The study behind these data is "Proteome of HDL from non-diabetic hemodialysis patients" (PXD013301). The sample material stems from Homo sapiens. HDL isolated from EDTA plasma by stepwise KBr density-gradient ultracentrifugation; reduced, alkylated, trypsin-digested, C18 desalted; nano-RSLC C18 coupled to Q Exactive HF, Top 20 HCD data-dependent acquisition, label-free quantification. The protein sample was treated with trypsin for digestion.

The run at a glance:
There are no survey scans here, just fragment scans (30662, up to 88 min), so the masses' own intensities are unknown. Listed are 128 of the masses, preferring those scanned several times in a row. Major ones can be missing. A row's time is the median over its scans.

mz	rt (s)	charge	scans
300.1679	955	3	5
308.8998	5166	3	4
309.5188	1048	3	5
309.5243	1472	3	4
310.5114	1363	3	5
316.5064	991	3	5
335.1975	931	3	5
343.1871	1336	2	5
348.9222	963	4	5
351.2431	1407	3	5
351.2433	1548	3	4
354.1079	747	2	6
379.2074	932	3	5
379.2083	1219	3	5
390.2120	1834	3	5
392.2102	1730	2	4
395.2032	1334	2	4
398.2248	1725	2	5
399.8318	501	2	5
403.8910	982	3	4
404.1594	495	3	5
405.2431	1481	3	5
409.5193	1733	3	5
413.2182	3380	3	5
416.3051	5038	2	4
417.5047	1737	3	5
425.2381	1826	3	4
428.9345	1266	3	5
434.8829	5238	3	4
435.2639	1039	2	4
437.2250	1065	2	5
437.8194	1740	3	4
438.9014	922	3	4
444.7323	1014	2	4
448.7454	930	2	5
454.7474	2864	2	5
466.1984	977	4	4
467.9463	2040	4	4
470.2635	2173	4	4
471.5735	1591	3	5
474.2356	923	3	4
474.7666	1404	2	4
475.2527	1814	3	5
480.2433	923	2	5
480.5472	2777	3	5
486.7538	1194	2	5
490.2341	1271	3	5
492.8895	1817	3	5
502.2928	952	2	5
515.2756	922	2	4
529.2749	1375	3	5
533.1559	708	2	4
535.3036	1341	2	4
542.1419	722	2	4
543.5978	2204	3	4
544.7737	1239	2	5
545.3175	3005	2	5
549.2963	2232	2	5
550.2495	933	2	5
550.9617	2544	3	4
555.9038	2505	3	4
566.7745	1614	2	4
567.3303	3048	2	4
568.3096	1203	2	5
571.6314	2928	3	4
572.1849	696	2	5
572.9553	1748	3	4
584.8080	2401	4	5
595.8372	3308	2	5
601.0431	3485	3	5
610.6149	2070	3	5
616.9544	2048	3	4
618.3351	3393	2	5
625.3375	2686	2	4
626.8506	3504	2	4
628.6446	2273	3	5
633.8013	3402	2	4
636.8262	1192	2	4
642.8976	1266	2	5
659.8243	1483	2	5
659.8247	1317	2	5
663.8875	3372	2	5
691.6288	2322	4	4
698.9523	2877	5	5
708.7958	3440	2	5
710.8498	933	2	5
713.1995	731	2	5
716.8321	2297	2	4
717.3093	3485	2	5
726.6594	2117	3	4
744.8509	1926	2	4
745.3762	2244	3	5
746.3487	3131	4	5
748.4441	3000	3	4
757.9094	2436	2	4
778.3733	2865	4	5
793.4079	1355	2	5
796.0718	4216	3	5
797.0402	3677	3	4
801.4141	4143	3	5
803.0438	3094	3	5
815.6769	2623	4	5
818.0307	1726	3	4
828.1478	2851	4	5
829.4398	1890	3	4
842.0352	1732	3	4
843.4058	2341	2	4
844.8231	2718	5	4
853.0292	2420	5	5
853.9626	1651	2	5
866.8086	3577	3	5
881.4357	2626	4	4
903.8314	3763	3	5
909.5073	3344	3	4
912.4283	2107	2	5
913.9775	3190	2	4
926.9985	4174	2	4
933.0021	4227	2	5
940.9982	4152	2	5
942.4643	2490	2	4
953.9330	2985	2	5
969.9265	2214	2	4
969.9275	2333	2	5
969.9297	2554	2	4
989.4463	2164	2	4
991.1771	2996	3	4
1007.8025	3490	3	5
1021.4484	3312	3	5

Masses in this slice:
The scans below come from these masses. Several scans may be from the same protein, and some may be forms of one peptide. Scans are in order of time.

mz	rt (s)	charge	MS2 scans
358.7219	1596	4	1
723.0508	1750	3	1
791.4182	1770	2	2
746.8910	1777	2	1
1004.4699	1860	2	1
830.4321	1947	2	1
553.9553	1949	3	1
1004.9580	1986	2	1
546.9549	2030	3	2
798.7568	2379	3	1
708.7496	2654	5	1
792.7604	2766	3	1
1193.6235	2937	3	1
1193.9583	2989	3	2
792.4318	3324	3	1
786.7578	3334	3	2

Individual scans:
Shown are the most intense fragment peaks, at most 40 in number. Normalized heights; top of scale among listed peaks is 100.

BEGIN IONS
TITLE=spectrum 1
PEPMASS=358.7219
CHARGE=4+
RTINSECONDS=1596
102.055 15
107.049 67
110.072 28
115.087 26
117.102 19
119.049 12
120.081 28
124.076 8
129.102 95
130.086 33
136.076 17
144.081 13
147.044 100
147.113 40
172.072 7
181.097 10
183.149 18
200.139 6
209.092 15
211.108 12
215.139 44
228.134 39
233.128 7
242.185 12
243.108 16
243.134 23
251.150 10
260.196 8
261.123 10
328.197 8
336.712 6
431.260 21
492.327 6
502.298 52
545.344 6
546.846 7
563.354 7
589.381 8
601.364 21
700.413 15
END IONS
Plausible peptides: {"LEPLKLHVAGNLK": "very strong, 99%"}
Protein: Apolipoprotein B-100 (APOB, P04114)
Fragment matches:
  102.055 imm. E
  110.072 imm. H
  129.102 y1-H2O
  130.086 y1-NH3
  147.113 y1
  215.139 a2
  228.134 int(VAG)
  242.185 y2-H2O
  243.108 int(AGN)
  243.134 b2
  260.196 y2
  431.260 y4
  492.327 int(LKLH)
  502.298 y5
  546.846 y10²⁺
  563.354 b5-H2O
  589.381 int(PLKLH)
  601.364 y6

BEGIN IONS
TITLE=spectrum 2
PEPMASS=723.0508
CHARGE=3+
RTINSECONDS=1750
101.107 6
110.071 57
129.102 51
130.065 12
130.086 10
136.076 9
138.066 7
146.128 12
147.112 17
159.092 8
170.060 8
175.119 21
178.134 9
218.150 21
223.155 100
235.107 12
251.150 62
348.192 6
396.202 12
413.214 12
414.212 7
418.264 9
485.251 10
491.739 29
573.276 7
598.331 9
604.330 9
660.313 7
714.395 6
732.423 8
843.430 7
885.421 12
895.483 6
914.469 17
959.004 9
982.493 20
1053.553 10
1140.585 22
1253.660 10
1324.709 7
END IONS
Plausible peptides: {"HIYAISSAALSASYKADTVAK": "very strong, 99%"}
Protein: Apolipoprotein B-100 (APOB, P04114)
Fragment matches:
  101.107 imm. K
  110.071 imm. H
  129.102 y1-H2O
  130.086 y1-NH3
  136.076 imm. Y
  147.112 y1
  218.150 y2
  223.155 a2
  235.107 int(YA)
  251.150 b2
  348.192 int(IYA)
  396.202 b3-H2O
  413.214 b8-H2O²⁺
  414.212 b3
  418.264 y4
  485.251 b4
  598.331 b5
  604.330 y6
  732.423 y7
  843.430 b8
  895.483 y8
  914.469 b9
  959.004 y19²⁺
  1053.553 y10
  1140.585 y11
  1253.660 y12
  1324.709 y13

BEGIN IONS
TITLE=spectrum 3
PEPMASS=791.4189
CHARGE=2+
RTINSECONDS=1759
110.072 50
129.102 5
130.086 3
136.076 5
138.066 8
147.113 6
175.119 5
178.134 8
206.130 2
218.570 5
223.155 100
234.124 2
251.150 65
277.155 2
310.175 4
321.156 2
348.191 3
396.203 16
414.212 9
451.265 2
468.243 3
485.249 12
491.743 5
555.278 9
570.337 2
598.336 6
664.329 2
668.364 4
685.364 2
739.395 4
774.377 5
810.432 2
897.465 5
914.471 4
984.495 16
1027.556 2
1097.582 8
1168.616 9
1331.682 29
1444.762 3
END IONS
Relative to scan 2, the neutral mass is about 585.31 Da lighter. The peaks in common include scan 2's b2, b3, b4, b5, b9 and y1. Shifted by that mass: that scan's y8 to 310.175 (y2 here), y10 to 468.243 (y4 here), y11 to 555.278 (y5 here), y12 to 668.364 (y6 here), y13 to 739.395 (y7 here).
Plausible peptides: {"HIYAISSAALSASYK": "very strong, 99%"}
Protein: Apolipoprotein B-100 (APOB, P04114)
Fragment matches:
  110.072 imm. H
  129.102 y1-H2O
  130.086 y1-NH3
  136.076 imm. Y
  147.113 y1
  223.155 a2
  251.150 b2
  277.155 int(IY)
  310.175 y2
  348.191 int(IYA)
  396.203 b3-H2O
  414.212 b3
  468.243 y4
  485.249 b4
  555.278 y5
  570.337 a5
  598.336 b5
  668.364 y6
  685.364 b6
  739.395 y7
  810.432 y8
  897.465 y9
  914.471 b9
  984.495 y10
  1027.556 b10
  1097.582 y11
  1168.616 y12
  1331.682 y13
  1444.762 y14

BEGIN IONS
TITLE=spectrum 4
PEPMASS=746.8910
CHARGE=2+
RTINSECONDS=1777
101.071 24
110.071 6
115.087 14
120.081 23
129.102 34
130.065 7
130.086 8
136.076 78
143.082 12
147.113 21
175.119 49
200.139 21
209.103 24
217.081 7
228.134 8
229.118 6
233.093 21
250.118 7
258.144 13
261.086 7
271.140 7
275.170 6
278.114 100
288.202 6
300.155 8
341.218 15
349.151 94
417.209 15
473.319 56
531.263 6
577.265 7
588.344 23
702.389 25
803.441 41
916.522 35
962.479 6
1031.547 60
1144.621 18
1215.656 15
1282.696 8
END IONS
Plausible peptides: {"YNALDLTNN[Deamidated]GKLR": "very strong, 99%"}
Protein: Apolipoprotein B-100 (APOB, P04114)
Fragment matches:
  136.076 imm. Y
  175.119 y1
  229.118 int(LD)
  250.118 a2
  261.086 b2-NH3
  278.114 b2
  288.202 y2
  300.155 int(ALD)
  349.151 b3
  473.319 y4
  577.265 b5
  588.344 y5
  702.389 y6
  803.441 y7
  916.522 y8
  1031.547 y9
  1144.621 y10
  1215.656 y11

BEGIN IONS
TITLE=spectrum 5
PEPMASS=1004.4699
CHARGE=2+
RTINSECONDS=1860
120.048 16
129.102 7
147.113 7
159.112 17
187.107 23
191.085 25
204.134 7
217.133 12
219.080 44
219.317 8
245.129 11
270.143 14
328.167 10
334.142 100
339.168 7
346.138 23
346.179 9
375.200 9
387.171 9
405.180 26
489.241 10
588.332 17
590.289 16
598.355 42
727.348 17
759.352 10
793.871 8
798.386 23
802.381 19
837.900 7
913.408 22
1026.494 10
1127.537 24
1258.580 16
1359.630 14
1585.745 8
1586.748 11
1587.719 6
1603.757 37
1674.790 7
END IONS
Plausible peptides: {"SVM[Oxidation]APFTMTIDAHTNGNGK": "very strong, 99%"}
Protein: Apolipoprotein B-100 (APOB, P04114)
Fragment matches:
  129.102 y1-H2O
  147.113 y1
  159.112 a2
  187.107 b2
  191.085 int(M[Oxidation]A-CO)
  204.134 y2
  217.133 int(PF-CO)
  219.080 int(M[Oxidation]A)
  245.129 int(PF)
  270.143 b3-CH4SO
  328.167 int(MTI-H2O)
  334.142 b3
  346.179 int(MTI)
  375.200 y4
  387.171 b4-H2O
  405.180 b4
  489.241 y5
  590.289 y6
  727.348 y7
  793.871 y15-NH3²⁺
  798.386 y8
  802.381 y15²⁺
  837.900 y16²⁺
  913.408 y9
  1026.494 y10
  1127.537 y11
  1258.580 y12
  1359.630 y13
  1585.745 y15-H2O
  1586.748 y15-H2O M+1
  1603.757 y15
  1674.790 y16

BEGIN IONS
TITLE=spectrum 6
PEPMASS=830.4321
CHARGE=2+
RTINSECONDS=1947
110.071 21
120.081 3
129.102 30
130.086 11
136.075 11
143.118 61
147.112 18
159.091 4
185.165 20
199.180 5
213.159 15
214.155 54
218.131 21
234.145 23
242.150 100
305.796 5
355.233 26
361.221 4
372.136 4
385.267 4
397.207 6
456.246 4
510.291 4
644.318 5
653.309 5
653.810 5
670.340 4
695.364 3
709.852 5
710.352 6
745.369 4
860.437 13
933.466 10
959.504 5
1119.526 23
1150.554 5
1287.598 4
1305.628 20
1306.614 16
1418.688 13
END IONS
Plausible peptides: {"[Carbamidomethyl]-LALWGEHTGQLYSK": "strong, 85%"}
Protein: Apolipoprotein B-100 (APOB, P04114)
Fragment matches:
  110.071 imm. H
  129.102 y1-H2O
  130.086 y1-NH3
  136.075 imm. Y
  143.118 a1
  147.112 y1
  159.091 imm. W
  214.155 a2
  234.145 y2
  242.150 b2
  355.233 b3
  397.207 y3
  510.291 y4
  644.318 y11-H2O²⁺
  653.309 y11²⁺
  653.810 y11²⁺ M+1
  695.364 y6
  709.852 y12²⁺
  710.352 y12²⁺ M+1
  745.369 y13²⁺
  933.466 y8
  1119.526 y10
  1150.554 b10
  1287.598 y11-H2O
  1305.628 y11
  1418.688 y12

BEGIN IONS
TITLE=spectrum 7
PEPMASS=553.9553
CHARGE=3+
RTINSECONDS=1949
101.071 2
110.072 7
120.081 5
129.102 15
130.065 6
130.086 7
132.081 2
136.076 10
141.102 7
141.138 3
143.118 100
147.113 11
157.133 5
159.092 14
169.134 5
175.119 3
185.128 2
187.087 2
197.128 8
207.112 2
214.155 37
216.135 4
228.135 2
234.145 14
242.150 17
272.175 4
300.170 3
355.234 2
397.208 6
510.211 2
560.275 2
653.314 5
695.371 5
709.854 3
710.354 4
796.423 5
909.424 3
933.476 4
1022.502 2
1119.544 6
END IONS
Same neutral mass as scan 6, at another charge and at about the same time. Recurring here: that scan's y1, y2, y3, y6, y8, y10, y11²⁺ and y12²⁺.
Plausible peptides: {"[Carbamidomethyl]-LALWGEHTGQLYSK": "moderate, 70%"}
Protein: Apolipoprotein B-100 (APOB, P04114), if the peptide is right
Fragment matches:
  101.071 imm. Q
  110.072 imm. H
  129.102 y1-H2O
  130.086 y1-NH3
  136.076 imm. Y
  143.118 a1
  147.113 y1
  157.133 int(AL-CO)
  159.092 imm. W
  185.128 int(AL)
  214.155 a2
  216.135 y2-H2O
  234.145 y2
  242.150 b2
  272.175 int(LW-CO)
  300.170 int(LW)
  355.234 b3
  397.208 y3
  510.211 int(WGEH)
  560.275 y10²⁺
  653.314 y11²⁺
  695.371 y6
  709.854 y12²⁺
  710.354 y12²⁺ M+1
  796.423 y7
  933.476 y8
  1022.502 b9
  1119.544 y10

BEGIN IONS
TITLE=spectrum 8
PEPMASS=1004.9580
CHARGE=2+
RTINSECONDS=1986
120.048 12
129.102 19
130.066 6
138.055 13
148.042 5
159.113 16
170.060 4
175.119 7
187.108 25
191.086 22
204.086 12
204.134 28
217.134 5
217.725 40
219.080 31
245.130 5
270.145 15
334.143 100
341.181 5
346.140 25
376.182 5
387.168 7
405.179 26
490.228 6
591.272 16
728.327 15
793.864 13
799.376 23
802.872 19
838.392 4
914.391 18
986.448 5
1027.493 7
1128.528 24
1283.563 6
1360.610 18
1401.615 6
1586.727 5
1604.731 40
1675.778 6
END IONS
Against scan 5, the neutral mass is about 0.98 Da heavier. The peaks in common include scan 5's b2, b3, b4 and y2. Moved by the same mass: that scan's y4 to 376.182, y5 to 490.228, y6 to 591.272, y7 to 728.327, y8 to 799.376.
Plausible peptides: {"SVM[Oxidation]APFTMTIDAHTNGN[Deamidated]GK": "strong, 95%"}
Protein: Apolipoprotein B-100 (APOB, P04114)
Fragment matches:
  129.102 y1-H2O
  159.113 a2
  187.108 b2
  191.086 int(M[Oxidation]A-CO)
  204.134 y2
  217.134 int(PF-CO)
  219.080 int(M[Oxidation]A)
  245.130 int(PF)
  270.145 b3-CH4SO
  334.143 b3
  341.181 b4-CH4SO
  376.182 y4
  387.168 b4-H2O
  405.179 b4
  490.228 y5
  591.272 y6
  728.327 y7
  793.864 y15-H2O²⁺
  799.376 y8
  802.872 y15²⁺
  838.392 y16²⁺
  914.391 y9
  1027.493 y10
  1128.528 y11
  1360.610 y13
  1586.727 y15-H2O
  1604.731 y15
  1675.778 y16

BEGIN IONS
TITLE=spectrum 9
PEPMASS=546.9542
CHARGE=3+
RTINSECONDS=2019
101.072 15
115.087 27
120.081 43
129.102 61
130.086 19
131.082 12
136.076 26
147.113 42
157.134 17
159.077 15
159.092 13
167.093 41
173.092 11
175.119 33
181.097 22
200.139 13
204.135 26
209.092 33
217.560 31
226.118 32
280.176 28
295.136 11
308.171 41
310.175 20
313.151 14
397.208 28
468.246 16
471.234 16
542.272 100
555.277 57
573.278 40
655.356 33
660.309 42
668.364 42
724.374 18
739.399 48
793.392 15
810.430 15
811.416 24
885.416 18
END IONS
Plausible peptides: {"H[Carbamidomethyl]IYAISSAALSASYK": "weak, 45%", "[Carbamidomethyl]-HIYAISSAALSASYK": "very weak, 30%"}
Protein: Apolipoprotein B-100 (APOB, P04114), if the peptide is right
Fragment matches, assuming the first:
  129.102 y1-H2O
  130.086 y1-NH3
  131.082 int(SA-CO)
  136.076 imm. Y
  147.113 y1
  159.077 int(SA)
  167.093 a1
  280.176 a2
  308.171 b2
  310.175 y2
  397.208 y3
  468.246 y4
  471.234 b3
  542.272 b4
  555.277 y5
  655.356 b5
  668.364 y6
  724.374 b6-H2O
  739.399 y7
  810.430 y8
  811.416 b7-H2O

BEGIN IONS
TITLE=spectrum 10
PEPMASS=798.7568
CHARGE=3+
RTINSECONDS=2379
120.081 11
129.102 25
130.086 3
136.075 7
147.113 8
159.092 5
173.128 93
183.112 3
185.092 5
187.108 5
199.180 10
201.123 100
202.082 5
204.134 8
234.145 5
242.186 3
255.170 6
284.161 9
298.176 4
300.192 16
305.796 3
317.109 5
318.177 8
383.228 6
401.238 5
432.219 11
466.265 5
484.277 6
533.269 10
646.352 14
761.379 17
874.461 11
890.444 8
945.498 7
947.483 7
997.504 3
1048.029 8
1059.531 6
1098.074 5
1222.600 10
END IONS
Plausible peptides: {"SLVTTLNSDLKYNALDLTNNGK": "very strong, 99%"}
Protein: Apolipoprotein B-100 (APOB, P04114)
Fragment matches:
  129.102 y1-H2O
  130.086 y1-NH3
  136.075 imm. Y
  147.113 y1
  173.128 a2
  183.112 b2-H2O
  187.108 y2-NH3
  201.123 b2
  202.082 int(NS)
  204.134 y2
  242.186 int(LK)
  300.192 b3
  317.109 int(NSD)
  318.177 y3
  383.228 b4-H2O
  401.238 b4
  432.219 y4
  484.277 b5-H2O
  533.269 y5
  646.352 y6
  761.379 y7
  874.461 y8
  890.444 y16²⁺
  945.498 y9
  997.504 y18²⁺
  1048.029 y19²⁺
  1059.531 y10
  1222.600 y11

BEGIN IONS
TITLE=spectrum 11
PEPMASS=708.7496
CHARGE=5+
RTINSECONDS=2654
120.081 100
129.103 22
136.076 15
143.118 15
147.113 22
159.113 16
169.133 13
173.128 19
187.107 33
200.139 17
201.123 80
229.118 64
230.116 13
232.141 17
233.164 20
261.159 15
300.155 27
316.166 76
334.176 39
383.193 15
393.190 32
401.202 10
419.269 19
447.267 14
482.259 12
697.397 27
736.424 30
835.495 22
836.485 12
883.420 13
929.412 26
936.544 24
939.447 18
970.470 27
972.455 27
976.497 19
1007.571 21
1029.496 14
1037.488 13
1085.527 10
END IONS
Plausible peptides: {"FDHTNSLNIAGLSLDFSSKLDNIYSSDKFYK": "weak, 60%"}
Protein: Apolipoprotein B-100 (APOB, P04114), if the peptide is right
Fragment matches:
  120.081 imm. F
  129.103 y1-H2O
  136.076 imm. Y
  147.113 y1
  929.412 b8
  1037.488 y8
  1085.527 y18²⁺

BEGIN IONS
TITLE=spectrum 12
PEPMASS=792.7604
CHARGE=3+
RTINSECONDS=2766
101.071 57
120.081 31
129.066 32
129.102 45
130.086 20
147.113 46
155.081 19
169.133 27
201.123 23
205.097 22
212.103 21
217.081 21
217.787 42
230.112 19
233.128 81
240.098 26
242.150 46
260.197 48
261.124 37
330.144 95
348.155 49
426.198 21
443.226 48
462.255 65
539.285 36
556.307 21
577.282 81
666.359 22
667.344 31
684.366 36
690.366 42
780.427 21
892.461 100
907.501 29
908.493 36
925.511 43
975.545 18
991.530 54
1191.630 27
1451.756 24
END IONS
Plausible peptides: {"QTVNLQLQPYSLVTTLN[Deamidated]SDLK": "very strong, 99%"}
Protein: Apolipoprotein B-100 (APOB, P04114)
Fragment matches:
  101.071 a1
  129.102 y1-H2O
  130.086 y1-NH3
  147.113 y1
  201.123 int(TV)
  212.103 b2-H2O
  230.112 b2
  233.128 int(PY-CO)
  242.150 int(LQ)
  260.197 y2
  261.124 int(PY)
  330.144 int(PYS-H2O)
  348.155 int(PYS)
  426.198 b4-NH3
  443.226 b4
  462.255 y4
  539.285 b5-NH3
  556.307 b5
  577.282 y5
  666.359 b6-H2O
  667.344 b6-NH3
  684.366 b6
  690.366 y6
  780.427 b7-NH3
  892.461 y8
  907.501 b8-H2O
  925.511 b8
  991.530 y9
  1451.756 y13

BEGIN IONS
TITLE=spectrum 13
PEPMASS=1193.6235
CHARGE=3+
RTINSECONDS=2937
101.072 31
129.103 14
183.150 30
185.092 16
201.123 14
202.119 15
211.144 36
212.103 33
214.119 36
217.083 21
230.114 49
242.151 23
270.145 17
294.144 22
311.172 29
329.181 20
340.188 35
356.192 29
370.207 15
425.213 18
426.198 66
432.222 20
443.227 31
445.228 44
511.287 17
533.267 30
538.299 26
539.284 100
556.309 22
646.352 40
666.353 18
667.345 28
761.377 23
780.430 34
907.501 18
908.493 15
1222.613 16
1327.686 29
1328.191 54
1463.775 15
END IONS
Relative to scan 10, this peptide measures about 1184.60 Da heavier. Recurring here: that scan's y4, y5, y6, y7 and y11.
Plausible peptides: {"QTVNLQLQPYSLVTTLNSDLKYNALDLTNNGK": "strong, 90%"}
Protein: Apolipoprotein B-100 (APOB, P04114)
Fragment matches:
  101.072 a1
  129.103 y1-H2O
  201.123 int(TV)
  202.119 a2
  212.103 b2-H2O
  214.119 int(VN)
  230.114 b2
  242.151 int(LQ)
  311.172 b3-H2O
  329.181 b3
  356.192 int(NLQ)
  370.207 int(QLQ)
  425.213 b4-H2O
  426.198 b4-NH3
  432.222 y4
  443.227 b4
  533.267 y5
  538.299 b5-H2O
  539.284 b5-NH3
  556.309 b5
  646.352 y6
  666.353 b6-H2O
  667.345 b6-NH3
  761.377 y7
  780.430 b7-NH3
  907.501 b8-H2O
  908.493 b8-NH3
  1222.613 y11
  1327.686 y24²⁺
  1328.191 y24²⁺ M+1
  1463.775 y13

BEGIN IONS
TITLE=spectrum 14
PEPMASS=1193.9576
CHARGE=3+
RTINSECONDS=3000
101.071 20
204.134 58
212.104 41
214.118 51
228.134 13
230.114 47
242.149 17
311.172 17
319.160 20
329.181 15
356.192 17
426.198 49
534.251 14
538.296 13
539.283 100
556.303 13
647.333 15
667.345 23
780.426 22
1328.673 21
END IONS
Against scan 13, the neutral mass is about 1.00 Da heavier. Recurring here: that scan's b2, b3 and b5.
Plausible peptides: {"QTVNLQLQPYSLVTTLNSDLKYNALDLTNN[Deamidated]GK": "weak, 60%"}
Protein: Apolipoprotein B-100 (APOB, P04114), if the peptide is right
Fragment matches:
  101.071 a1
  204.134 y2
  212.104 b2-H2O
  214.118 int(VN)
  228.134 int(NL)
  230.114 b2
  242.149 int(LQ)
  311.172 b3-H2O
  319.160 y3
  329.181 b3
  356.192 int(NLQ)
  426.198 b4-NH3
  534.251 y5
  538.296 b5-H2O
  539.283 b5-NH3
  556.303 b5
  647.333 y6
  667.345 b6-NH3
  780.426 b7-NH3

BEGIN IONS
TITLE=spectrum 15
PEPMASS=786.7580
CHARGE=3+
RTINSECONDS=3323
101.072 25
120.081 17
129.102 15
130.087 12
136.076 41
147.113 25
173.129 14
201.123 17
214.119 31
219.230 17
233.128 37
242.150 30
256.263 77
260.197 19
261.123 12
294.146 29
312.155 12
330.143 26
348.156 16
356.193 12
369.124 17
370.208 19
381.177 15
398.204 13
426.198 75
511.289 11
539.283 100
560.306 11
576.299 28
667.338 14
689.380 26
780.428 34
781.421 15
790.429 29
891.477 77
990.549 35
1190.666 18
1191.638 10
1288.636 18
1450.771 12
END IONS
Plausible peptides: {"[Gln->pyro-Glu]-QTVNLQLQPYSLVTTLNSDLK": "very strong, 99%"}
Protein: Apolipoprotein B-100 (APOB, P04114)
Fragment matches:
  101.072 imm. Q
  129.102 y1-H2O
  130.087 y1-NH3
  136.076 imm. Y
  147.113 y1
  173.129 int(TV-CO)
  201.123 int(TV)
  214.119 int(VN)
  233.128 int(PY-CO)
  242.150 int(LQ)
  260.197 y2
  261.123 int(PY)
  294.146 b3-H2O
  312.155 b3
  330.143 int(PYS-H2O)
  348.156 int(PYS)
  356.193 int(NLQ)
  370.208 int(QLQ)
  398.204 a4
  426.198 b4
  511.289 a5
  539.283 b5
  560.306 int(PYSLV)
  576.299 y5
  667.338 b6
  689.380 y6
  780.428 b7
  781.421 y14-NH3²⁺
  790.429 y7
  891.477 y8
  990.549 y9
  1190.666 y11
  1450.771 y13

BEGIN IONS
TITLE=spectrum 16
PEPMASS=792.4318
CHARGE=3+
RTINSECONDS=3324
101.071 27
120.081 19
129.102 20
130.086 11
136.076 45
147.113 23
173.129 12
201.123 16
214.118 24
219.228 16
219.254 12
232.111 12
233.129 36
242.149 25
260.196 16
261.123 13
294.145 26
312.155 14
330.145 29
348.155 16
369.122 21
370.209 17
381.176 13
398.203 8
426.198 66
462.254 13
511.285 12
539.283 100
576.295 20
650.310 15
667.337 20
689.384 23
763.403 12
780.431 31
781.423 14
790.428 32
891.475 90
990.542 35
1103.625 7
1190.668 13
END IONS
Relative to scan 12, this peptide measures about 0.99 Da lighter. The peaks in common include that scan's y1, y2 and y4. Shifted by that mass: scan 12's y5 to 576.295, y6 to 689.384, y8 to 891.475, y9 to 990.542.
Plausible peptides: {"QTVNLQLQPYSLVTTLNSDLK": "very strong, 99%"}
Protein: Apolipoprotein B-100 (APOB, P04114)
Fragment matches:
  101.071 a1
  129.102 y1-H2O
  130.086 y1-NH3
  136.076 imm. Y
  147.113 y1
  173.129 int(TV-CO)
  201.123 int(TV)
  214.118 int(VN)
  233.129 int(PY-CO)
  242.149 int(LQ)
  260.196 y2
  261.123 int(PY)
  312.155 b3-NH3
  330.145 int(PYS-H2O)
  348.155 int(PYS)
  370.209 int(QLQ)
  426.198 b4-NH3
  462.254 y4
  539.283 b5-NH3
  576.295 y5
  667.337 b6-NH3
  689.384 y6
  780.431 b7-NH3
  790.428 y7
  891.475 y8
  990.542 y9
  1103.625 y10
  1190.668 y11

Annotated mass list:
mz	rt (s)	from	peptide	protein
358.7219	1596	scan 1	LEPLKLHVAGNLK	APOB
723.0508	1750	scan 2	HIYAISSAALSASYKADTVAK	APOB
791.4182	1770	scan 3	HIYAISSAALSASYK	APOB
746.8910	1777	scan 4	YNALDLTNN[Deamidated]GKLR	APOB
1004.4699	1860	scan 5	SVM[Oxidation]APFTMTIDAHTNGNGK	APOB
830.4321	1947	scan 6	[Carbamidomethyl]-LALWGEHTGQLYSK	APOB
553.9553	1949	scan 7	[Carbamidomethyl]-LALWGEHTGQLYSK (uncertain)	APOB, if the peptide is right
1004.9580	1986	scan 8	SVM[Oxidation]APFTMTIDAHTNGN[Deamidated]GK	APOB
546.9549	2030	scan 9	H[Carbamidomethyl]IYAISSAALSASYK (only a guess)	APOB, if the peptide is right
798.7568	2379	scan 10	SLVTTLNSDLKYNALDLTNNGK	APOB
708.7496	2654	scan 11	FDHTNSLNIAGLSLDFSSKLDNIYSSDKFYK (uncertain)	APOB, if the peptide is right
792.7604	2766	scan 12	QTVNLQLQPYSLVTTLN[Deamidated]SDLK	APOB
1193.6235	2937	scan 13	QTVNLQLQPYSLVTTLNSDLKYNALDLTNNGK	APOB
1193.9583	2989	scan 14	QTVNLQLQPYSLVTTLNSDLKYNALDLTNN[Deamidated]GK (uncertain)	APOB, if the peptide is right
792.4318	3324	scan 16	QTVNLQLQPYSLVTTLNSDLK	APOB
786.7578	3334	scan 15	[Gln->pyro-Glu]-QTVNLQLQPYSLVTTLNSDLK	APOB

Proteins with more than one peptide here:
- Scans 1, 2, 3, 4, 5, 6, 8, 10, 12, 13, 15 and 16: 9 peptides of Apolipoprotein B-100 (APOB, P04114). These scans cover residues 1782-1828, 1838-1858 and 1898-1930 of its 4563 residues. Scans 7, 9, 11 and 14 may belong here too.